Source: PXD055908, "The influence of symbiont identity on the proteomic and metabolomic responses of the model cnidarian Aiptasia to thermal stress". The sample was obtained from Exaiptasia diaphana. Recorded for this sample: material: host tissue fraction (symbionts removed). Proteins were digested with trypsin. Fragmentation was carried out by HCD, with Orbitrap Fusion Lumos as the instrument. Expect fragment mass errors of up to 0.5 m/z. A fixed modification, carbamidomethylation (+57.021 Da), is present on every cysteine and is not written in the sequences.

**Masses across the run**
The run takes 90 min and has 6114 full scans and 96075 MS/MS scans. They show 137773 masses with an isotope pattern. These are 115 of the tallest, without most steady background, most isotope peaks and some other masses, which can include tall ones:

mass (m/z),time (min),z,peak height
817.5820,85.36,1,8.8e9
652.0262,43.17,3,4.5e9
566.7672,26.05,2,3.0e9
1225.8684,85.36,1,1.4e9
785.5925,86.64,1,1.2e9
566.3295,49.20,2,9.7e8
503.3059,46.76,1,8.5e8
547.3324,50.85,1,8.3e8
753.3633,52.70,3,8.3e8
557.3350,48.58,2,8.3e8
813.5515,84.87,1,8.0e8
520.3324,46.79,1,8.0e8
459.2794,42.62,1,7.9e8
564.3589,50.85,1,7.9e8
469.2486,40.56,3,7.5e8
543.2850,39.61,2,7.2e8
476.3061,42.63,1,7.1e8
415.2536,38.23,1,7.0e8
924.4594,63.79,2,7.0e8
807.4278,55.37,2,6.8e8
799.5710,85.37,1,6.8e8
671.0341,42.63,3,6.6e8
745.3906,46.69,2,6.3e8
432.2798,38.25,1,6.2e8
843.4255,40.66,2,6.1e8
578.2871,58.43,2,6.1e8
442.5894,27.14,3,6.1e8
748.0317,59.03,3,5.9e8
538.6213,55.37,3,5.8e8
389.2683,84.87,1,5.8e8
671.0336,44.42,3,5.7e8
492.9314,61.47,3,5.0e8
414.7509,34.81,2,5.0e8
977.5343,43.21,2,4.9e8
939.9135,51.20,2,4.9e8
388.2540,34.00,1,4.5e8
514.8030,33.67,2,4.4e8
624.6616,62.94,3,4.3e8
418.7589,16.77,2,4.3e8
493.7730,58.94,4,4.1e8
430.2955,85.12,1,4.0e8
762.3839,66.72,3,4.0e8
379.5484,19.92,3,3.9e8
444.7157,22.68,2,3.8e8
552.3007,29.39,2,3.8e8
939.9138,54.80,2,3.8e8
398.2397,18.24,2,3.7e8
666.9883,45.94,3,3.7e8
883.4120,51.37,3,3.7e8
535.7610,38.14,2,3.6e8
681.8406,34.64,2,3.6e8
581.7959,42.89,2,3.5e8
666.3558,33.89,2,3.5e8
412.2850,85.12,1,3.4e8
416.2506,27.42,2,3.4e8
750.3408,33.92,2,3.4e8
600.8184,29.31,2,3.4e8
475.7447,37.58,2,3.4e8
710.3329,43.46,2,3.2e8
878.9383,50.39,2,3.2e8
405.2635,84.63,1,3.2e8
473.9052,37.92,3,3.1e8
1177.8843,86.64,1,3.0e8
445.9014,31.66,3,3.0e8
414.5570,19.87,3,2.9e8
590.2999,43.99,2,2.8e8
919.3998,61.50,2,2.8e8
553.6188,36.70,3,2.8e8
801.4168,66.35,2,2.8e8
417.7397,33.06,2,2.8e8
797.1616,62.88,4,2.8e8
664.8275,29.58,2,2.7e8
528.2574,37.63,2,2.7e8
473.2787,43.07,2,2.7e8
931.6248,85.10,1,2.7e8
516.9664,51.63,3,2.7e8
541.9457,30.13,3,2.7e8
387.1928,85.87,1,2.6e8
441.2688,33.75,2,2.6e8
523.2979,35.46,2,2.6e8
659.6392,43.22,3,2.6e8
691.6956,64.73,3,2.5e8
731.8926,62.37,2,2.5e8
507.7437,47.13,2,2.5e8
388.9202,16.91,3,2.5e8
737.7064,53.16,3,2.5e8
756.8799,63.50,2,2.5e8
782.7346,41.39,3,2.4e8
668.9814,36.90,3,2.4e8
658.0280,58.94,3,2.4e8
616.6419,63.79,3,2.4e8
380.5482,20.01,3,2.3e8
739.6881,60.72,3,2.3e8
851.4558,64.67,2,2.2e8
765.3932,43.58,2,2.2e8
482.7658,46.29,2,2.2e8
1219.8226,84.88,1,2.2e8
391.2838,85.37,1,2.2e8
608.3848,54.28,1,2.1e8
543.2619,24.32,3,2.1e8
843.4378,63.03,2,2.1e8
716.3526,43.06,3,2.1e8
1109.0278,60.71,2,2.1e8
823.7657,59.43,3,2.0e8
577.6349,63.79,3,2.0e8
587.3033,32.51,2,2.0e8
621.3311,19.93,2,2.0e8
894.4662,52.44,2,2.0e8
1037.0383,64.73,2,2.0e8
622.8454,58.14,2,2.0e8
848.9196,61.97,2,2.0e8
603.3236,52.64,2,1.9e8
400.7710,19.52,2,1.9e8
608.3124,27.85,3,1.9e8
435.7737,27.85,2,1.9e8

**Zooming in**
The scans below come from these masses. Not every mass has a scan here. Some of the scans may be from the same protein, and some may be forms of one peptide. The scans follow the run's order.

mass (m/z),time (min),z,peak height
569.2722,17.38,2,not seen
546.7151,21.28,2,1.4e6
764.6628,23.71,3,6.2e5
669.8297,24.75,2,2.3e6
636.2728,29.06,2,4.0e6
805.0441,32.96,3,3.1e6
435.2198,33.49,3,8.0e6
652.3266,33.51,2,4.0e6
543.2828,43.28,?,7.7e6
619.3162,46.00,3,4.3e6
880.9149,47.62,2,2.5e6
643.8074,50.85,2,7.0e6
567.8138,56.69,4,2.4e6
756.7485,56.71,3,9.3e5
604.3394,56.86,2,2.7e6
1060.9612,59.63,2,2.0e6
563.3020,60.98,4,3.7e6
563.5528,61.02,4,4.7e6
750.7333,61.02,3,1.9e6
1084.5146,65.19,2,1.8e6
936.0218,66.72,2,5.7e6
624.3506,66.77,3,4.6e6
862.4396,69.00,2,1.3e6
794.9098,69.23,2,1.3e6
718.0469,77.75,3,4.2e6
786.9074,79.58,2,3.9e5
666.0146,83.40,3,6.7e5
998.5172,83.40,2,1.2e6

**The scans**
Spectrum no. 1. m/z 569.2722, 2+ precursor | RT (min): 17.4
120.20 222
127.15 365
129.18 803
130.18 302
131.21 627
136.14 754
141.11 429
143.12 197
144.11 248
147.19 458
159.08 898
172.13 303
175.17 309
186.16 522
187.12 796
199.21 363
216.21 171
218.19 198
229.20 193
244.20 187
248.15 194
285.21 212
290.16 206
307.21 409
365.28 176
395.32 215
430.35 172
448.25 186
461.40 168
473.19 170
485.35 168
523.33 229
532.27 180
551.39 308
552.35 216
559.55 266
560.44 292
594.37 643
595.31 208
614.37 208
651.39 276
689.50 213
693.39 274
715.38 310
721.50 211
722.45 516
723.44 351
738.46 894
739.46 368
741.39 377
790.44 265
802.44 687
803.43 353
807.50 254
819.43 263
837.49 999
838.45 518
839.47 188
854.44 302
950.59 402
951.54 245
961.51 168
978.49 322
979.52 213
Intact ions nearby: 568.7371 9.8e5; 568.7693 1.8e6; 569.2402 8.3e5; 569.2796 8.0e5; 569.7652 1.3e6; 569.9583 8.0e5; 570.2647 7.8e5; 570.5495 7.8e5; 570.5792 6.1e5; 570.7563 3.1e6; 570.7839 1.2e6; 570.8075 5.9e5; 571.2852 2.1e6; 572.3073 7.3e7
Peptide matches:
1. SAGNNVNDFAK picked at isotope +1	99%
Peak labels: 147.19: y1, 218.19: y2, 365.28: y3, 594.37: y5, 693.39: y6, 807.50: y7, 461.40: y8++, 978.49: y9, 159.08: b2, 216.21: b3, 129.18: y1-H2O, 790.44: y7-NH3, 961.51: y9-NH3, 141.11: b2-H2O, 131.21: a2, 120.20: imm. F, 595.31: y5 M+1, 979.52: y9 M+1

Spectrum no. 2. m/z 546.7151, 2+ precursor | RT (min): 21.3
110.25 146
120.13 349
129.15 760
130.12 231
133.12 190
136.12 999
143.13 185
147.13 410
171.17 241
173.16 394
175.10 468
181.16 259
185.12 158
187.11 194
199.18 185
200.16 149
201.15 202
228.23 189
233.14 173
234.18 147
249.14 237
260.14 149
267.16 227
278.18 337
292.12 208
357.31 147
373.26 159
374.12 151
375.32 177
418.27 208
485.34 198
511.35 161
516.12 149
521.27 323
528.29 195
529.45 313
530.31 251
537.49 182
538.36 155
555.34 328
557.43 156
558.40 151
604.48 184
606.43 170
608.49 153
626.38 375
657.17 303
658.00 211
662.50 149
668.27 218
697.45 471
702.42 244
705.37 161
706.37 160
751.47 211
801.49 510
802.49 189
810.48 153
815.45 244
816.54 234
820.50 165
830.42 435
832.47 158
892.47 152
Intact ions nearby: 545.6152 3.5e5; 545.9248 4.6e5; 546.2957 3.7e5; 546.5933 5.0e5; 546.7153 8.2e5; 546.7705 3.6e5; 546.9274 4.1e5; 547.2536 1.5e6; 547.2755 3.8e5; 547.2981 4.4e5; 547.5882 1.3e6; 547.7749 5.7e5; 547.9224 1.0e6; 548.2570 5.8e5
Peptide matches:
1. YNFM(ox)GECR	50%
Peak labels: 175.10: y1, 521.27: y4, 668.27: y5, 815.45: y6, 278.18: b2, 260.14: b2-H2O, 120.13: imm. F

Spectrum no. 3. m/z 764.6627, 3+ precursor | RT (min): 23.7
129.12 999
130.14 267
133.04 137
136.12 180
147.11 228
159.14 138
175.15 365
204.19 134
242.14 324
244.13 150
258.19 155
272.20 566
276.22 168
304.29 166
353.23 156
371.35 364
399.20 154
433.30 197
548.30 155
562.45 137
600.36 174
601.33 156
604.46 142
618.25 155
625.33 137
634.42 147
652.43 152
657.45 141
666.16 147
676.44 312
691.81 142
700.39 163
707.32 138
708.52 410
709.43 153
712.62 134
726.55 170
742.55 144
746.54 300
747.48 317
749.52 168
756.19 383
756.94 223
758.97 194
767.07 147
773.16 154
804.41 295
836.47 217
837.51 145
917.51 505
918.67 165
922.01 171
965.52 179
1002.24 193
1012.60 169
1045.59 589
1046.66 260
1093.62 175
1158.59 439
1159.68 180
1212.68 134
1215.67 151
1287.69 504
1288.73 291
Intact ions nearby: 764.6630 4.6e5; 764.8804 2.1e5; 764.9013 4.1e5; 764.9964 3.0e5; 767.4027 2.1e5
Peptide matches:
1. DSSCDAIKEASYECKDQTGK	99%
Peak labels: 147.11: y1, 204.19: y2, 433.30: y4, 548.30: y5, 676.44: y6, 836.47: y7, 965.52: y8, 1215.67: y10, 708.52: y12++, 1002.24: y17++, 1045.59: y18++, 726.55: y19+++, 749.52: b7, 129.12: y1-H2O, 272.20: b3-H2O, 618.25: b6-H2O, 175.15: a2, 758.97: p-H2O+++, 136.12: imm. Y, 837.51: y7 M+1

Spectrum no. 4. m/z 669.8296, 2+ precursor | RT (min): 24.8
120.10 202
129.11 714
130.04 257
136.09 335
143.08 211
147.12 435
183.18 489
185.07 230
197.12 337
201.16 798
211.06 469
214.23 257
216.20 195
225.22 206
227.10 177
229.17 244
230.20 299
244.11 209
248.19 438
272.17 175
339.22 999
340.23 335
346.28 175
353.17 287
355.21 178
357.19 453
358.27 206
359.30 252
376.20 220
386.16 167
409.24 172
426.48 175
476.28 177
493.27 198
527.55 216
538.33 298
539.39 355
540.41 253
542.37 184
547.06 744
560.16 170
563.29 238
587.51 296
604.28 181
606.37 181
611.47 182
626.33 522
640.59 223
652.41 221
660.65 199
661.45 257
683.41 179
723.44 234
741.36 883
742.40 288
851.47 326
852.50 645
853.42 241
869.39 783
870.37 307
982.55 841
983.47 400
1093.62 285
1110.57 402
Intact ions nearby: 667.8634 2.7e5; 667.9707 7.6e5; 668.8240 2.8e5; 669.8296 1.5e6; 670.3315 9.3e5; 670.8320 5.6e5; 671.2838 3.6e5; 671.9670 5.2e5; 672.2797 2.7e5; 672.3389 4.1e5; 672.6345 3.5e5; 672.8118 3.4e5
Peptide matches:
1. EVQLQDSYQTK	99%
Peak labels: 147.12: y1, 248.19: y2, 376.20: y3, 539.39: y4, 626.33: y5, 741.36: y6, 869.39: y7, 982.55: y8, 1110.57: y9, 229.17: b2, 357.19: b3, 129.11: y1-H2O, 230.20: y2-H2O, 359.30: y3-NH3, 211.06: b2-H2O, 339.22: b3-H2O, 201.16: a2, 136.09: imm. Y, 742.40: y6 M+1, 870.37: y7 M+1, 983.47: y8 M+1

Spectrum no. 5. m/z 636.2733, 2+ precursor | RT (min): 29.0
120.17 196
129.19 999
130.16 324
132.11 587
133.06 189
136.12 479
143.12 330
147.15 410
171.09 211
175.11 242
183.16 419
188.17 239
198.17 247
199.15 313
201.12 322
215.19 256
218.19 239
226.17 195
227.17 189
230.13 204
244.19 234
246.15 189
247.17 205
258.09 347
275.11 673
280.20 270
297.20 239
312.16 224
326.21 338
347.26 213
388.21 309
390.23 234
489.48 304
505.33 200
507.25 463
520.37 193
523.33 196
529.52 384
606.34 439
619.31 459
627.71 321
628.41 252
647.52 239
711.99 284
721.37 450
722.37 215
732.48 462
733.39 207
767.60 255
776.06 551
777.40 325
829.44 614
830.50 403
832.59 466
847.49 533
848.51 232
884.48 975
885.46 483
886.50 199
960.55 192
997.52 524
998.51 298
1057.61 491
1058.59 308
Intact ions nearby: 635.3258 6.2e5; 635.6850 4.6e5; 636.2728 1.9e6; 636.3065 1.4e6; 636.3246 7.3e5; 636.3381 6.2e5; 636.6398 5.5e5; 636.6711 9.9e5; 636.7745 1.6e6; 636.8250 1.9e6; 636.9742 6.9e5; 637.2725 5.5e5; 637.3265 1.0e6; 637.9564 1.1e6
Peptide matches:
1. NCLYDVCAEK	98%
Peak labels: 147.15: y1, 347.26: y3, 507.25: y4, 606.34: y5, 721.37: y6, 884.48: y7, 997.52: y8, 275.11: b2, 388.21: b3, 129.19: y1-H2O, 258.09: b2-NH3, 247.17: a2, 523.33: a4, 136.12: imm. Y, 722.37: y6 M+1, 885.46: y7 M+1, 998.51: y8 M+1

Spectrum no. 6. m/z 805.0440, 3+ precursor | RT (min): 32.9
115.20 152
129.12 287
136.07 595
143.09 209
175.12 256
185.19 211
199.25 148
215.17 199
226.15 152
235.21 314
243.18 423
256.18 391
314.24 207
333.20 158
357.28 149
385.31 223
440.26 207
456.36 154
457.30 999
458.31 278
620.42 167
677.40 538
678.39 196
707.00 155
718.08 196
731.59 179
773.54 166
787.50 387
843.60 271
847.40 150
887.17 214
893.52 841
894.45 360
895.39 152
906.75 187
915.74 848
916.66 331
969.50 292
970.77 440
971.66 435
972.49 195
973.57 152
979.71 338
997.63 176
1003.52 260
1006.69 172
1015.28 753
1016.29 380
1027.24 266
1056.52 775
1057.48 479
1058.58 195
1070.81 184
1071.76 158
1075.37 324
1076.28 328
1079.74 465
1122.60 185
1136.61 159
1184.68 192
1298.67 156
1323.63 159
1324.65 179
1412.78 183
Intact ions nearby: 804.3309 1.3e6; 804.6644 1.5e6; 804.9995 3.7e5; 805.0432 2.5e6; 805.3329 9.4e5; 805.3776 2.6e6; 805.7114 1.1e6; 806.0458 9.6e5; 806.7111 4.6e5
Peptide matches:
1. AALEAQGSCLNNKYSEGYPGQR	99%
Peak labels: 175.12: y1, 457.30: y4, 620.42: y5, 677.40: y6, 893.52: y8, 1056.52: y9, 1184.68: y10, 1298.67: y11, 1412.78: y12, 707.00: y12++, 843.60: y14++, 887.17: y15++, 915.74: y16++, 979.71: y17++, 1015.28: y18++, 1079.74: y19++, 143.09: b2, 256.18: b3, 385.31: b4, 456.36: b5, 440.26: y4-NH3, 115.20: a2, 357.28: a4, 136.07: imm. Y, 458.31: y4 M+1, 678.39: y6 M+1, 894.45: y8 M+1, 1057.48: y9 M+1

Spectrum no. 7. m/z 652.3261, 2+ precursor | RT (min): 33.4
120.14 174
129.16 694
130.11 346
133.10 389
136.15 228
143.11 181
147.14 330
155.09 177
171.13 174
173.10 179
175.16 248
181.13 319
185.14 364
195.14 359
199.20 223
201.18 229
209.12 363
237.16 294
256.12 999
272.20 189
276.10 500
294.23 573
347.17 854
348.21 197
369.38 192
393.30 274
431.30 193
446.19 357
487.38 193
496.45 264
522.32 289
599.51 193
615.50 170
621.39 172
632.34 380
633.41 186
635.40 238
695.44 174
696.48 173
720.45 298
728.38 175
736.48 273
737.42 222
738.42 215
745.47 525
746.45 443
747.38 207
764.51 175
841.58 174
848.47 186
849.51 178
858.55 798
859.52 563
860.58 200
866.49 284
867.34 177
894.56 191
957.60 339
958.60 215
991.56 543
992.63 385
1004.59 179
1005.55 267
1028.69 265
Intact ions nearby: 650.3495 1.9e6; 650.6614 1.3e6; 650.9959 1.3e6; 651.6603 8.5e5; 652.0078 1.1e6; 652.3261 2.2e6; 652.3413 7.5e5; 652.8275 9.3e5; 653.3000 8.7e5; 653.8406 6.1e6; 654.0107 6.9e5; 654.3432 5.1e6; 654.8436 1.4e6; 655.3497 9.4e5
Peptide matches:
1. DCAVILSNHFK	99%
Peak labels: 147.14: y1, 294.23: y2, 431.30: y3, 632.34: y5, 745.47: y6, 858.55: y7, 957.60: y8, 1028.69: y9, 276.10: b2, 347.17: b3, 446.19: b4, 129.16: y1-H2O, 728.38: y6-NH3, 120.14: imm. F, 633.41: y5 M+1, 859.52: y7 M+1, 958.60: y8 M+1

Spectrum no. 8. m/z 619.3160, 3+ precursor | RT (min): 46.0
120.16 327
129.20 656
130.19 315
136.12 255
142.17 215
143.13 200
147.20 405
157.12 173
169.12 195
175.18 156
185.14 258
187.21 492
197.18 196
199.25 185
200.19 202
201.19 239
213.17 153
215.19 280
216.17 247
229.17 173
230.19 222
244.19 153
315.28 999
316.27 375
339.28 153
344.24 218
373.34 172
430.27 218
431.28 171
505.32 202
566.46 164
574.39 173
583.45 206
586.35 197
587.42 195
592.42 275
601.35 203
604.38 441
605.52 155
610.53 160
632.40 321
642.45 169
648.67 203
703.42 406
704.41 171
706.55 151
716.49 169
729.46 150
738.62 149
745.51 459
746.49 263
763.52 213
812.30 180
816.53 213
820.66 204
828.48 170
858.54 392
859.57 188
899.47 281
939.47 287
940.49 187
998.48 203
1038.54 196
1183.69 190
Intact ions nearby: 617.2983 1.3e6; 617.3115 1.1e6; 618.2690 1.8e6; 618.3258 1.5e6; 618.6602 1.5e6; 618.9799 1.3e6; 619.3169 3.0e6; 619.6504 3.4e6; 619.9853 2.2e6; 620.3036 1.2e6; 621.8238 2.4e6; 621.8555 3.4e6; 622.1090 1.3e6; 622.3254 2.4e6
Compared with scan 7, the neutral mass is about 552.29 Da heavier. Recurring here: scan 7's y1, y3, y5, y6 and y7. Shifted by that mass: that scan's b2 to 828.48 (b7 here), b3 to 899.47 (b8 here), b4 to 998.48 (b9 here).
Peptide matches:
1. (pyro)-QIAEKDCAVILSNHFK	99%
Peak labels: 147.20: y1, 431.28: y3, 632.40: y5, 745.51: y6, 373.34: y6++, 858.54: y7, 716.49: y12++, 816.53: y14++, 828.48: b7, 899.47: b8, 998.48: b9, 129.20: y1-H2O, 197.18: a2, 120.16: imm. F, 746.49: y6 M+1, 859.57: y7 M+1

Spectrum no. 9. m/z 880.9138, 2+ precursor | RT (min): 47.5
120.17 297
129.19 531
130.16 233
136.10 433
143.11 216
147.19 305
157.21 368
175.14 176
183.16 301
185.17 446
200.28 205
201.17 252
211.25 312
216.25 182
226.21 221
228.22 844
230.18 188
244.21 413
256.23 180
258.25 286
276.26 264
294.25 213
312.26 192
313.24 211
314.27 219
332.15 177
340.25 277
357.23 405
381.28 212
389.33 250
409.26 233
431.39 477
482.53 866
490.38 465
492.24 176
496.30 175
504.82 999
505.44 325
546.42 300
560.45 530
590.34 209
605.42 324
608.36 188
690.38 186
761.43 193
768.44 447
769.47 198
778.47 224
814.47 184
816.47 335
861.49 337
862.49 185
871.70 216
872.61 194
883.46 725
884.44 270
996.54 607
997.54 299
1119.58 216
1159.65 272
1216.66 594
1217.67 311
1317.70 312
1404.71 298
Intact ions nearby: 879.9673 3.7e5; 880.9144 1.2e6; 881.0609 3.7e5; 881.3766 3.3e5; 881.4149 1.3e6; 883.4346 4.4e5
Peptide matches:
1. LNESTGYIDYDTLEK	99%
Peak labels: 147.19: y1, 276.26: y2, 389.33: y3, 490.38: y4, 605.42: y5, 768.44: y6, 883.46: y7, 996.54: y8, 1159.65: y9, 1216.66: y10, 1317.70: y11, 1404.71: y12, 228.22: b2, 357.23: b3, 129.19: y1-H2O, 258.25: y2-H2O, 211.25: b2-NH3, 340.25: b3-NH3, 861.49: b8-NH3, 200.28: a2, 136.10: imm. Y, 769.47: y6 M+1, 862.49: b8-NH3 M+1, 884.44: y7 M+1, 997.54: y8 M+1, 1217.67: y10 M+1

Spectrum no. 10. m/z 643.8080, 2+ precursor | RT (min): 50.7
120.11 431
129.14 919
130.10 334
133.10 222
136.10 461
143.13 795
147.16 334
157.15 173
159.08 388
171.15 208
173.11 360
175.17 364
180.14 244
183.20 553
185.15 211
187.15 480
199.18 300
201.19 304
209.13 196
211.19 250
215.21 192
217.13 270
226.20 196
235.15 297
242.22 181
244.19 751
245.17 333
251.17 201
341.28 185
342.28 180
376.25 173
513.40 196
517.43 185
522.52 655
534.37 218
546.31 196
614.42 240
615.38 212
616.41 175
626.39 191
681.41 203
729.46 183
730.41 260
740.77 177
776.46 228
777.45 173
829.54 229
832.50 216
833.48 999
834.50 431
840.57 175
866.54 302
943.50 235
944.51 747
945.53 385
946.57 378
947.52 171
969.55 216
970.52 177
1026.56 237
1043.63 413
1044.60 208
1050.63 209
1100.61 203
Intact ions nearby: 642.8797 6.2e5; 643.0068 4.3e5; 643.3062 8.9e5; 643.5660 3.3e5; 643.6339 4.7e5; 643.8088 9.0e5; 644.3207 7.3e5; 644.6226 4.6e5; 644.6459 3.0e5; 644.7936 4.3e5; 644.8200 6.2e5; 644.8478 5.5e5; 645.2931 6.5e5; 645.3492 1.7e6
Peptide matches:
1. DAGVDVDYLYR picked at isotope +1	85%
Peak labels: 175.17: y1, 614.42: y4, 729.46: y5, 943.50: y7, 187.15: b2, 244.19: b3, 157.15: y1-H2O, 226.20: b3-H2O, 159.08: a2, 136.10: imm. Y

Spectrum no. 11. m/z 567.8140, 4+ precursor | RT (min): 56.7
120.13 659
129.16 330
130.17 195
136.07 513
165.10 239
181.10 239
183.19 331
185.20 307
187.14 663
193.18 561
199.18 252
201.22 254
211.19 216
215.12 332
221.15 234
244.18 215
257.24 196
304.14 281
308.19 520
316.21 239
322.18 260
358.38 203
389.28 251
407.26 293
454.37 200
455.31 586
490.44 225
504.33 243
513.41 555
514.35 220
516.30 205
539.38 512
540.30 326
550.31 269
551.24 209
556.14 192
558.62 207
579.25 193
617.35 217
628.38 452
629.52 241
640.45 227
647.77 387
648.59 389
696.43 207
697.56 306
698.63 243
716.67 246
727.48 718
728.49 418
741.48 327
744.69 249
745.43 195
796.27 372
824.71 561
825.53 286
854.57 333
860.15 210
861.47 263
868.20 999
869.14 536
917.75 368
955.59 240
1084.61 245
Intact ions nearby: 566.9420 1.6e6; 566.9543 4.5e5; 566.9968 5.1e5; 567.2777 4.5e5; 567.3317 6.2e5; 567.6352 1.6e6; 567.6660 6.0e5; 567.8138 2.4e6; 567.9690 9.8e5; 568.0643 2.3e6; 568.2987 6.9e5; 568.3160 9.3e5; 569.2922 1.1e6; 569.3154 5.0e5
Peptide matches:
1. GYTLVSGGTDNHLVLLDLRPK	99%
Peak labels: 244.18: y2, 513.41: y4, 257.24: y4++, 628.38: y5, 741.48: y6, 854.57: y7, 796.27: y14++, 824.71: y15++, 550.31: y15+++, 868.20: y16++, 579.25: y16+++, 917.75: y17++, 221.15: b2, 322.18: b3, 129.16: y1-H2O, 304.14: b3-H2O, 516.30: b5-H2O, 193.18: a2, 407.26: a4, 136.07: imm. Y, 514.35: y4 M+1, 629.52: y5 M+1

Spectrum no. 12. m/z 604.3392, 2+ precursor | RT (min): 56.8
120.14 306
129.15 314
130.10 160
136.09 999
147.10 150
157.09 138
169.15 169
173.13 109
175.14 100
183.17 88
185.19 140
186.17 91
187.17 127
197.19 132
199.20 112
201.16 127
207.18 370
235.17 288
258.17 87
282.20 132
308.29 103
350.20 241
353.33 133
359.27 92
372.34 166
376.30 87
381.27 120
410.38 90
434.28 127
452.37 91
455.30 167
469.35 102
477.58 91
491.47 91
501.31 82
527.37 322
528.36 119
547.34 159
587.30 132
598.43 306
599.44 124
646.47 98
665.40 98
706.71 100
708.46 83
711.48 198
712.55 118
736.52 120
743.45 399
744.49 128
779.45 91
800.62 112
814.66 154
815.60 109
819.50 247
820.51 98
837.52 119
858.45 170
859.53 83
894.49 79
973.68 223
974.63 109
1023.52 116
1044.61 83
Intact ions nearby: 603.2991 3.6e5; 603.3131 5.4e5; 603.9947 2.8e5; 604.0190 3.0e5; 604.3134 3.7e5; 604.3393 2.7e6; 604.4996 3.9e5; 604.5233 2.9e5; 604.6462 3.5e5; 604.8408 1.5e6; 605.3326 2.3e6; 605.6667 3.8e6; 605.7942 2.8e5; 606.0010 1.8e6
Peptide matches:
1. YADFLAPALVK	99%
Peak labels: 147.10: y1, 359.27: y3, 527.37: y5, 598.43: y6, 711.48: y7, 858.45: y8, 973.68: y9, 1044.61: y10, 235.17: b2, 350.20: b3, 129.15: y1-H2O, 207.18: a2, 120.14: imm. F, 528.36: y5 M+1, 599.44: y6 M+1, 712.55: y7 M+1, 859.53: y8 M+1, 974.63: y9 M+1

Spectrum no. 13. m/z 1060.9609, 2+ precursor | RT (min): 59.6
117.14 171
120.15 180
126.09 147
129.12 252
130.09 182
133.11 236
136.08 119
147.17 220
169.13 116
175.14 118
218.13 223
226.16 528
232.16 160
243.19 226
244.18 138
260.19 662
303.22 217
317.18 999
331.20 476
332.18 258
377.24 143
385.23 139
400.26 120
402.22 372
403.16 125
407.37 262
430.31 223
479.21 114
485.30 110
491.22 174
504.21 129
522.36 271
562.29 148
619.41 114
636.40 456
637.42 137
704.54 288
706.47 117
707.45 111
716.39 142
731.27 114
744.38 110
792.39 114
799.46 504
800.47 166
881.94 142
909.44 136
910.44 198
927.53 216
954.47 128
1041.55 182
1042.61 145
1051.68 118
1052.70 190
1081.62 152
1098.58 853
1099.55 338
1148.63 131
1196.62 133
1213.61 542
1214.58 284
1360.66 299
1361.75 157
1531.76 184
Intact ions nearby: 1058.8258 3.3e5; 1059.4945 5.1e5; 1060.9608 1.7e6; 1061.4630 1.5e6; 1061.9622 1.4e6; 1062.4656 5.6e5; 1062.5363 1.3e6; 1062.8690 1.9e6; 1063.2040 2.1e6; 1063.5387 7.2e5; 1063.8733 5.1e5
Peptide matches:
1. VCGLCGNFDGNQYNDFLK	99%
Peak labels: 147.17: y1, 407.37: y3, 522.36: y4, 636.40: y5, 799.46: y6, 927.53: y7, 1041.55: y8, 1098.58: y9, 1213.61: y10, 1360.66: y11, 1531.76: y13, 317.18: b3, 430.31: b4, 129.12: y1-H2O, 243.19: y2-NH3, 909.44: y7-H2O, 910.44: y7-NH3, 1196.62: y10-NH3, 744.38: b7-NH3, 232.16: a2, 402.22: a4, 562.29: a5, 260.19: b2 or y2, 619.41: y5-NH3 or a6, 120.15: imm. F, 136.08: imm. Y, 637.42: y5 M+1, 800.47: y6 M+1, 1042.61: y8 M+1, 1099.55: y9 M+1, 1214.58: y10 M+1, 1361.75: y11 M+1

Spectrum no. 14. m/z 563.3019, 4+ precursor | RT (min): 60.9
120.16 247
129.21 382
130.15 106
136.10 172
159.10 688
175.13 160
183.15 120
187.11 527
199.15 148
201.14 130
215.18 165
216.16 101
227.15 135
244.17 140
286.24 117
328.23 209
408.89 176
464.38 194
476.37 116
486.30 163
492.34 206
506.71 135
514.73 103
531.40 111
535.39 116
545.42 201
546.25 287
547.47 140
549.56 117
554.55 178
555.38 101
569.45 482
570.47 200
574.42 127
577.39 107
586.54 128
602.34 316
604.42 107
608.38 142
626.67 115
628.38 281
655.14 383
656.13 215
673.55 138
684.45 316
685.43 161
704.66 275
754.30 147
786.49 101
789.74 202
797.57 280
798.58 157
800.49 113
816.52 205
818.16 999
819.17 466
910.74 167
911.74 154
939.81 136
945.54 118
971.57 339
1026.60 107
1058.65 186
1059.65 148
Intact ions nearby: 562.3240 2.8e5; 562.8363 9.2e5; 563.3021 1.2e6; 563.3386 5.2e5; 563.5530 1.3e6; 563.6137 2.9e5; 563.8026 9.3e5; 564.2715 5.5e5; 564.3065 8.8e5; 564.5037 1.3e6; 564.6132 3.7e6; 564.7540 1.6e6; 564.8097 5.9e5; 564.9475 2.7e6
Peptide matches:
1. DAVSGWGAVVHIIEPDKVTTR	99%
Peak labels: 175.13: y1, 476.37: y4, 604.42: y5, 816.52: y7, 408.89: y7++, 945.54: y8, 1058.65: y9, 655.14: y11++, 704.66: y12++, 754.30: y13++, 789.74: y14++, 818.16: y15++, 939.81: y17++, 187.11: b2, 286.24: b3, 159.10: imm. W, 1059.65: y9 M+1

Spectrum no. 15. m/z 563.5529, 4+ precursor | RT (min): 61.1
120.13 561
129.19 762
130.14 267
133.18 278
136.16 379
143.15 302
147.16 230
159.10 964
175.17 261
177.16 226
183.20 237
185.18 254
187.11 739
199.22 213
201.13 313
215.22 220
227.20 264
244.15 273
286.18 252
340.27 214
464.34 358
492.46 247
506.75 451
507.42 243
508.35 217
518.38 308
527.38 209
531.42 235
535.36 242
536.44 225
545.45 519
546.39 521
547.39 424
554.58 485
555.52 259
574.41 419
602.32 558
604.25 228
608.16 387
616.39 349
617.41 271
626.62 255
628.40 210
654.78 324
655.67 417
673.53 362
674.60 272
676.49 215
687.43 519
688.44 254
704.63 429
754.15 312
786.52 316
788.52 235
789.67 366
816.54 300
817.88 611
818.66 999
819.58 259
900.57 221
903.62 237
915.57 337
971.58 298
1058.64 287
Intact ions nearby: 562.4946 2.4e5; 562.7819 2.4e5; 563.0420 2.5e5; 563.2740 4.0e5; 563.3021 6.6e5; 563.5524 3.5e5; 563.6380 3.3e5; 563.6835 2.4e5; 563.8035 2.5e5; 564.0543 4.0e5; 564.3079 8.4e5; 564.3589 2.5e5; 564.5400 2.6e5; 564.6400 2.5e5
Peptide matches:
1. DAVSGWGAVVHIIEPDKVTTR picked at isotope +1	99%
Peak labels: 175.17: y1, 604.25: y5, 816.54: y7, 1058.64: y9, 654.78: y11++, 704.63: y12++, 754.15: y13++, 789.67: y14++, 817.88: y15++, 608.16: y16+++, 187.11: b2, 286.18: b3, 616.39: b6, 673.53: b7, 531.42: b11-H2O++, 159.10: imm. W

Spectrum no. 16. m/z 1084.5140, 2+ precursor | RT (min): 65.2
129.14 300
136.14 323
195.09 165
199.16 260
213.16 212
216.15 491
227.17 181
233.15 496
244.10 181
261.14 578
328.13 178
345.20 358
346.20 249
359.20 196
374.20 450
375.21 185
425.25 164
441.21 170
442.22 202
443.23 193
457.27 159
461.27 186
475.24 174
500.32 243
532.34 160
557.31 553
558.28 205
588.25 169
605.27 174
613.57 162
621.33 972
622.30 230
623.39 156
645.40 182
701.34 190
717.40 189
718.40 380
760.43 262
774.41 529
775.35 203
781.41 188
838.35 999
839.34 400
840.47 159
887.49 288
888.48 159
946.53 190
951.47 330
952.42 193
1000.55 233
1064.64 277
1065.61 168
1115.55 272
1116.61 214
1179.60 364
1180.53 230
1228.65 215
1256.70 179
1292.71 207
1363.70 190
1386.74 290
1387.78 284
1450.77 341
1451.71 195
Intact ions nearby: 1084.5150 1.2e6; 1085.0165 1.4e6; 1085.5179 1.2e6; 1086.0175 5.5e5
Peptide matches:
1. TNEPYISALDLIGCPM(ox)ETK	99%
Peak labels: 621.33: y5, 781.41: y6, 838.35: y7, 951.47: y8, 1064.64: y9, 1179.60: y10, 1292.71: y11, 1363.70: y12, 1450.77: y13, 216.15: b2, 345.20: b3, 442.22: b4, 605.27: b5, 718.40: b6, 1387.78: b13, 129.14: y1-H2O, 359.20: y3-H2O, 199.16: b2-NH3, 328.13: b3-NH3, 425.25: b4-NH3, 588.25: b5-NH3, 701.34: b6-NH3, 136.14: imm. Y, 622.30: y5 M+1, 839.34: y7 M+1, 952.42: y8 M+1, 1065.61: y9 M+1, 1180.53: y10 M+1, 1451.71: y13 M+1

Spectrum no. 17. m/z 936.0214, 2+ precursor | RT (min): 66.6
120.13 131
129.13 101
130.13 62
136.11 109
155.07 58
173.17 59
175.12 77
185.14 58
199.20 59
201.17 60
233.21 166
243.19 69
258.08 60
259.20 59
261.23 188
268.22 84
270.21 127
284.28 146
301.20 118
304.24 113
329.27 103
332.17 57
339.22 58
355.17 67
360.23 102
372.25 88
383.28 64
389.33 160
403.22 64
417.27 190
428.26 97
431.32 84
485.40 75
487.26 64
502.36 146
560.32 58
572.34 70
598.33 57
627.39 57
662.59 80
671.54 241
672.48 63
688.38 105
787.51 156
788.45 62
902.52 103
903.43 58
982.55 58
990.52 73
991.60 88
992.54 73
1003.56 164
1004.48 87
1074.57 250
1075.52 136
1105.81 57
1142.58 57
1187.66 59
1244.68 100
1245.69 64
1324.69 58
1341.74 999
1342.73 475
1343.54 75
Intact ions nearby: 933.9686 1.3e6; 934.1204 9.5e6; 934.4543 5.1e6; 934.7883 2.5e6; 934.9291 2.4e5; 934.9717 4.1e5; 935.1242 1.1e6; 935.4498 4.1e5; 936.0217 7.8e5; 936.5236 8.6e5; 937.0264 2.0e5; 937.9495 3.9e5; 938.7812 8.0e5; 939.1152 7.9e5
Peptide matches:
1. LFVGLPGLATDVQTVANR	99%
Peak labels: 175.12: y1, 560.32: y5, 688.38: y6, 787.51: y7, 902.52: y8, 1003.56: y9, 1074.57: y10, 1187.66: y11, 1244.68: y12, 1341.74: y13, 671.54: y13++, 261.23: b2, 417.27: b4, 627.39: b6, 1324.69: y13-NH3, 243.19: b2-H2O, 233.21: a2, 332.17: a3, 389.33: a4, 360.23: y3 or b3, 502.36: a5 or y9++, 120.13: imm. F, 788.45: y7 M+1, 903.43: y8 M+1, 1004.48: y9 M+1, 1075.52: y10 M+1, 1245.69: y12 M+1, 1342.73: y13 M+1

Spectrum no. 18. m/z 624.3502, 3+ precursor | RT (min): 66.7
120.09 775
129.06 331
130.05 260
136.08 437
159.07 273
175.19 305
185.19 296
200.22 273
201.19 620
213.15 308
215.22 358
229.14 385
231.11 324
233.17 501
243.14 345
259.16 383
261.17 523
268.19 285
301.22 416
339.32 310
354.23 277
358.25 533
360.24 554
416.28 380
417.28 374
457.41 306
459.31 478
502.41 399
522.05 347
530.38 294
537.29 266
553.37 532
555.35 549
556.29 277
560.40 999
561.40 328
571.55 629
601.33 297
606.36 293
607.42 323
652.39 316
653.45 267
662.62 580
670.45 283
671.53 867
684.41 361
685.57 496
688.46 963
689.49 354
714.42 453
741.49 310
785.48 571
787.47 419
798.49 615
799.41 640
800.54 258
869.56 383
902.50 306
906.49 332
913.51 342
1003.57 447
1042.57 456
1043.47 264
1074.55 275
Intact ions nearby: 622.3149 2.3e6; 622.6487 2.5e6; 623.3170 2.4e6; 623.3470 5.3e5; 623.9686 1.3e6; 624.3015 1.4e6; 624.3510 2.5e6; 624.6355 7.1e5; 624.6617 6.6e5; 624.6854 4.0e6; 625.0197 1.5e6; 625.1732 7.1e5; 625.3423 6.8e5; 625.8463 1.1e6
Same neutral mass as scan 17, at another charge and at about the same time. The peaks in common include that scan's y1, y5, y6, y7, y8, y9, y10 and y13++.
Peptide matches:
1. LFVGLPGLATDVQTVANR	99%
Peak labels: 175.19: y1, 459.31: y4, 560.40: y5, 688.46: y6, 787.47: y7, 902.50: y8, 1003.57: y9, 502.41: y9++, 1074.55: y10, 671.53: y13++, 261.17: b2, 530.38: b5, 684.41: b7, 670.45: y6-H2O, 243.14: b2-H2O, 233.17: a2, 360.24: y3 or b3, 120.09: imm. F, 561.40: y5 M+1, 689.49: y6 M+1

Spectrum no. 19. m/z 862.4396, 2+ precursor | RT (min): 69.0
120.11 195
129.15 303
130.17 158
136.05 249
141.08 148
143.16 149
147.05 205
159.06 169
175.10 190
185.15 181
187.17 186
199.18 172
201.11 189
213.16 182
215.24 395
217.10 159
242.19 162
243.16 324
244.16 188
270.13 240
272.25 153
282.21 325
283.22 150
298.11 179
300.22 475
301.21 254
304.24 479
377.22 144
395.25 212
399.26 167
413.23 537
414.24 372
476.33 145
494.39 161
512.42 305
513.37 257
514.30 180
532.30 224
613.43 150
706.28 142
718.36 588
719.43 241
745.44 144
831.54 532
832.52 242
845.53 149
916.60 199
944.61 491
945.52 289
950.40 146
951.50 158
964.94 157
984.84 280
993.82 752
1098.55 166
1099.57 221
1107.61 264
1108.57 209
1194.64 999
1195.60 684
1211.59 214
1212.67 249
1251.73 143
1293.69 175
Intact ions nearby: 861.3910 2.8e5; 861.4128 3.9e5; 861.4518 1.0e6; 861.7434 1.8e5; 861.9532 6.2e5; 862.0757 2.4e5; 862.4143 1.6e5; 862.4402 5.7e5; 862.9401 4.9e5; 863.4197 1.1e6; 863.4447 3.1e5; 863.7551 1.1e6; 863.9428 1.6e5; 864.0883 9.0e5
Peptide matches:
1. IESTVSYILGELDER	99%
Peak labels: 175.10: y1, 304.24: y2, 532.30: y4, 718.36: y6, 831.54: y7, 944.61: y8, 1107.61: y9, 1194.64: y10, 1293.69: y11, 243.16: b2, 413.23: b4-H2O, 215.24: a2, 136.05: imm. Y, 719.43: y6 M+1, 832.52: y7 M+1, 945.52: y8 M+1, 1108.57: y9 M+1, 1195.60: y10 M+1

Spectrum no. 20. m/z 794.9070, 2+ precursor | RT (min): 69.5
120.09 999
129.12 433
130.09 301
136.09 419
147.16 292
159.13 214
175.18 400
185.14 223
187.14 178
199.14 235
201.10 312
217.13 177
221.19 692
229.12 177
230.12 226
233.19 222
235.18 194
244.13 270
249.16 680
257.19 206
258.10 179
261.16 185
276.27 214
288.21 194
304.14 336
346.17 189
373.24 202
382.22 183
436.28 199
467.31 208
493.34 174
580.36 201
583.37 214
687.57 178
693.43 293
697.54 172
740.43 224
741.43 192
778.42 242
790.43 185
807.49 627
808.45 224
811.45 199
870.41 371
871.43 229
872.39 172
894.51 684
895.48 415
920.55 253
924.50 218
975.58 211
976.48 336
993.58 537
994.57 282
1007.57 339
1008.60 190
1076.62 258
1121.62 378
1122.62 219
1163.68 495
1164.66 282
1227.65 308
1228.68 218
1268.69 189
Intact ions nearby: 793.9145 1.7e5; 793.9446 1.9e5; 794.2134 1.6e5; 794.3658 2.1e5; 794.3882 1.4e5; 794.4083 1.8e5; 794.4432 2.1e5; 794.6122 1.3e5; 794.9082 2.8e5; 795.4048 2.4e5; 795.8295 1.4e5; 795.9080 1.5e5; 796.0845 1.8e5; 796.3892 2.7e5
Peptide matches:
1. TFLSM(ox)VSNLLYER	99%
Peak labels: 175.18: y1, 304.14: y2, 467.31: y3, 580.36: y4, 693.43: y5, 807.49: y6, 894.51: y7, 993.58: y8, 1227.65: y10, 249.16: b2, 790.43: y6-NH3, 975.58: y8-H2O, 1268.69: b11-NH3, 221.19: a2, 120.09: imm. F, 136.09: imm. Y, 808.45: y6 M+1, 895.48: y7 M+1, 994.57: y8 M+1, 1228.68: y10 M+1

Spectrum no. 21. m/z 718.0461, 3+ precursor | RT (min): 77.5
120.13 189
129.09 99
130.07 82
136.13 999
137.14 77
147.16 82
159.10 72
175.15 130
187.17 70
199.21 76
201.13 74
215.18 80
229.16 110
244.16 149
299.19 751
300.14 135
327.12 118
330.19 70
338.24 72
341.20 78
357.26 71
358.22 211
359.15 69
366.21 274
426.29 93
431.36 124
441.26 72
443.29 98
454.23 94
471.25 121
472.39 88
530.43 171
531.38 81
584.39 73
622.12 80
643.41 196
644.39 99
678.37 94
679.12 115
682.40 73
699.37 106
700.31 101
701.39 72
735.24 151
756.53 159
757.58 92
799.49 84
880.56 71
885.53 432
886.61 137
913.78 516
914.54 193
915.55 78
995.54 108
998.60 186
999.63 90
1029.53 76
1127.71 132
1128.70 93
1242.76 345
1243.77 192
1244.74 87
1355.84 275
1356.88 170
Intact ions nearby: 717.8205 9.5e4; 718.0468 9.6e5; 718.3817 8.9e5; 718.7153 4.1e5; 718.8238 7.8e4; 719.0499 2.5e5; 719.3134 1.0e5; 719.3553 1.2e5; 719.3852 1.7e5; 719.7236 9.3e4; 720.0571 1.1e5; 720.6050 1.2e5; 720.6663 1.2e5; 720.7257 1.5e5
Peptide matches:
1. YYGGNEIIDEIELLVQKR	99%
Peak labels: 175.15: y1, 431.36: y3, 530.43: y4, 643.41: y5, 756.53: y6, 885.53: y7, 443.29: y7++, 998.60: y8, 1127.71: y9, 1242.76: y10, 622.12: y10++, 1355.84: y11, 678.37: y11++, 735.24: y12++, 799.49: y13++, 913.78: y16++, 327.12: b2, 441.26: b4, 366.21: b3-H2O, 299.19: a2, 136.13: imm. Y, 531.38: y4 M+1, 644.39: y5 M+1, 757.58: y6 M+1, 886.61: y7 M+1, 999.63: y8 M+1, 1128.70: y9 M+1, 1243.77: y10 M+1, 1356.88: y11 M+1

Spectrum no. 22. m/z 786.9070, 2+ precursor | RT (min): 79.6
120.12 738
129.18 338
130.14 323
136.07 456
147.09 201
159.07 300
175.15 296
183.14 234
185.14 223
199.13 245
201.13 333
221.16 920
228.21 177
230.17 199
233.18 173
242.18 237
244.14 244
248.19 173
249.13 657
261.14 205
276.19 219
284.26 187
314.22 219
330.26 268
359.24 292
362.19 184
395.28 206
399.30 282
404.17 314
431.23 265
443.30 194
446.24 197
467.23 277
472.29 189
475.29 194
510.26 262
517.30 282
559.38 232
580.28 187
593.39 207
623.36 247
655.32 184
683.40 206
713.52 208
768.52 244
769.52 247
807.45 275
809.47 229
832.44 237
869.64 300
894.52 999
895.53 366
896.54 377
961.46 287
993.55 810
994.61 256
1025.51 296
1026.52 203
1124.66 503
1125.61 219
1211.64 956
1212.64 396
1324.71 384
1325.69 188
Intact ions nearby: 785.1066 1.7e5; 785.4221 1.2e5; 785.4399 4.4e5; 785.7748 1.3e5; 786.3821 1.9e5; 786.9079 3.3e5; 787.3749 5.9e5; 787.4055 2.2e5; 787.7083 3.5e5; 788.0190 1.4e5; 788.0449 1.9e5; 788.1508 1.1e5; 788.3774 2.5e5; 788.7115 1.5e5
Relative to scan 20, this peptide measures about 16.00 Da lighter. The peaks in common include scan 20's b2, y1, y3, y6, y7 and y8. Shifted by that mass: that scan's y10 to 1211.64.
Peptide matches:
1. TFLSMVSNLLYER	99%
Peak labels: 175.15: y1, 467.23: y3, 807.45: y6, 404.17: y6++, 894.52: y7, 993.55: y8, 1124.66: y9, 1211.64: y10, 1324.71: y11, 249.13: b2, 362.19: b3, 431.23: b4-H2O, 221.16: a2, 580.28: b5 or y4, 120.12: imm. F, 136.07: imm. Y, 895.53: y7 M+1, 994.61: y8 M+1, 1125.61: y9 M+1, 1212.64: y10 M+1, 1325.69: y11 M+1

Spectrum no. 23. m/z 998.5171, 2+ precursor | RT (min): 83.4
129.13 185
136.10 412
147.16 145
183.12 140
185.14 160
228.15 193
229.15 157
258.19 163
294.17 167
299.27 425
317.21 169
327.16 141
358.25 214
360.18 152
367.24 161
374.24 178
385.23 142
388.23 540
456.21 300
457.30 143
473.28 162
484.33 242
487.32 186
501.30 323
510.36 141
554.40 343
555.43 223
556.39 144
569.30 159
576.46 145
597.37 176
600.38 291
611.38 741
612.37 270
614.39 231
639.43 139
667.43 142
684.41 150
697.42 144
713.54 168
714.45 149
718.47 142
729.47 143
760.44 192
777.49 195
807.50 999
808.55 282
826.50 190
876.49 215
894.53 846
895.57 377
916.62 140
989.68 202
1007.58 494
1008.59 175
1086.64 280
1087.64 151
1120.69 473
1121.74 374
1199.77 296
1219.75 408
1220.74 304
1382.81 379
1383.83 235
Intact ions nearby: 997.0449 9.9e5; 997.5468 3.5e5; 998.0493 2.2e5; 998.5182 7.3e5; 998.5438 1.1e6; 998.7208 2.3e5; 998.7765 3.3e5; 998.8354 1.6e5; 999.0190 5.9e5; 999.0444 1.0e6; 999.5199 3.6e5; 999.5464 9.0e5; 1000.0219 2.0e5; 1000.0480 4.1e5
Relative to scan 21, this peptide measures about 156.10 Da lighter. Recurring here: that scan's b2. Shifted by that mass: that scan's y4 to 374.24 (y3 here), y5 to 487.32 (y4 here), y6 to 600.38 (y5 here), y7 to 729.47 (y6 here), y10 to 1086.64 (y9 here).
Peptide matches:
1. YYGGNEIIDEIELLVQK	99%
Peak labels: 147.16: y1, 374.24: y3, 487.32: y4, 600.38: y5, 729.47: y6, 1086.64: y9, 1199.77: y10, 327.16: b2, 684.41: b6, 129.13: y1-H2O, 258.19: y2-NH3, 667.43: b6-NH3, 1007.58: b9-H2O, 299.27: a2, 989.68: p-H2O++, 1008.59: b9-H2O M+1, 1087.64: y9 M+1

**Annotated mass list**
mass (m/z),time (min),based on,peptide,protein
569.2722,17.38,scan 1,SAGNNVNDFAK picked at isotope +1,VWFD domain-containing protein (A0A913X183)
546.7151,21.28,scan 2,YNFM(ox)GECR (only a guess),"VWFD domain-containing protein (A0A913X183), if the peptide is right"
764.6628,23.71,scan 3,DSSCDAIKEASYECKDQTGK,VWFD domain-containing protein (A0A913X183)
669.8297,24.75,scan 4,EVQLQDSYQTK,VWFD domain-containing protein (A0A913X183)
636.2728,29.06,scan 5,NCLYDVCAEK,VWFD domain-containing protein (A0A913X183)
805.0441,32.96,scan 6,AALEAQGSCLNNKYSEGYPGQR,glycine hydroxymethyltransferase (A0A913WPK2)
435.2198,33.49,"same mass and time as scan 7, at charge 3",DCAVILSNHFK,VWFD domain-containing protein (A0A913X183)
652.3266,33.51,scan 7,DCAVILSNHFK,VWFD domain-containing protein (A0A913X183)
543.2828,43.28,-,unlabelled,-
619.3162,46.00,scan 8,(pyro)-QIAEKDCAVILSNHFK,VWFD domain-containing protein (A0A913X183)
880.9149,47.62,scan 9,LNESTGYIDYDTLEK,glycine hydroxymethyltransferase (A0A913WPK2)
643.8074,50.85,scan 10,DAGVDVDYLYR picked at isotope +1,VWFD domain-containing protein (A0A913X183)
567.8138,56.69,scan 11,GYTLVSGGTDNHLVLLDLRPK,glycine hydroxymethyltransferase (A0A913WPK2)
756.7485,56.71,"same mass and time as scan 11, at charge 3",GYTLVSGGTDNHLVLLDLRPK,glycine hydroxymethyltransferase (A0A913WPK2)
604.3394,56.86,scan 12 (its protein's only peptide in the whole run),YADFLAPALVK,Serine aminopeptidase S33 domain-containing protein (A0A913XGQ5) (rests on one peptide)
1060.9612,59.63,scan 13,VCGLCGNFDGNQYNDFLK,VWFD domain-containing protein (A0A913X183)
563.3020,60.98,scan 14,DAVSGWGAVVHIIEPDKVTTR,Proteasome subunit beta (A0A913XKY2)
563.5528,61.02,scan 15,DAVSGWGAVVHIIEPDKVTTR picked at isotope +1,Proteasome subunit beta (A0A913XKY2)
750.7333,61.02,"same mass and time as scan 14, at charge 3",DAVSGWGAVVHIIEPDKVTTR,Proteasome subunit beta (A0A913XKY2)
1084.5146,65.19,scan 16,TNEPYISALDLIGCPM(ox)ETK,Proteasome subunit beta (A0A913XKY2)
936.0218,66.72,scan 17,LFVGLPGLATDVQTVANR,Proteasome subunit beta (A0A913XKY2)
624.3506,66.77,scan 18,LFVGLPGLATDVQTVANR,Proteasome subunit beta (A0A913XKY2)
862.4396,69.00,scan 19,IESTVSYILGELDER,V-type proton ATPase subunit D (A0A913WVS2)
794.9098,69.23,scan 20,TFLSM(ox)VSNLLYER,Proteasome subunit beta (A0A913XKY2)
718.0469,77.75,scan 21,YYGGNEIIDEIELLVQKR,glycine hydroxymethyltransferase (A0A913WPK2)
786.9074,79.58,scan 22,TFLSMVSNLLYER,Proteasome subunit beta (A0A913XKY2)
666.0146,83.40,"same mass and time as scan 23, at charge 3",YYGGNEIIDEIELLVQK,glycine hydroxymethyltransferase (A0A913WPK2)
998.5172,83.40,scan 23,YYGGNEIIDEIELLVQK,glycine hydroxymethyltransferase (A0A913WPK2)

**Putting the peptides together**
- Scans 1, 3, 4, 5, 7, 8, 10 and 13: 8 peptides of VWFD domain-containing protein (A0A913X183). These scans cover residues 184-201, 206-216, 243-258, 262-282, 288-307 and 323-333 of its 379 residues. Scan 2 may belong here too.
- Scans 6, 9, 11, 21 and 23: 5 peptides of glycine hydroxymethyltransferase (A0A913WPK2). These scans cover residues 72-111, 186-200 and 358-378 of its 494 residues.
- Scans 14, 15, 16, 17, 18, 20 and 22: 4 peptides of Proteasome subunit beta (A0A913XKY2). These scans cover residues 49-66, 86-98, 116-134 and 178-198 of its 205 residues.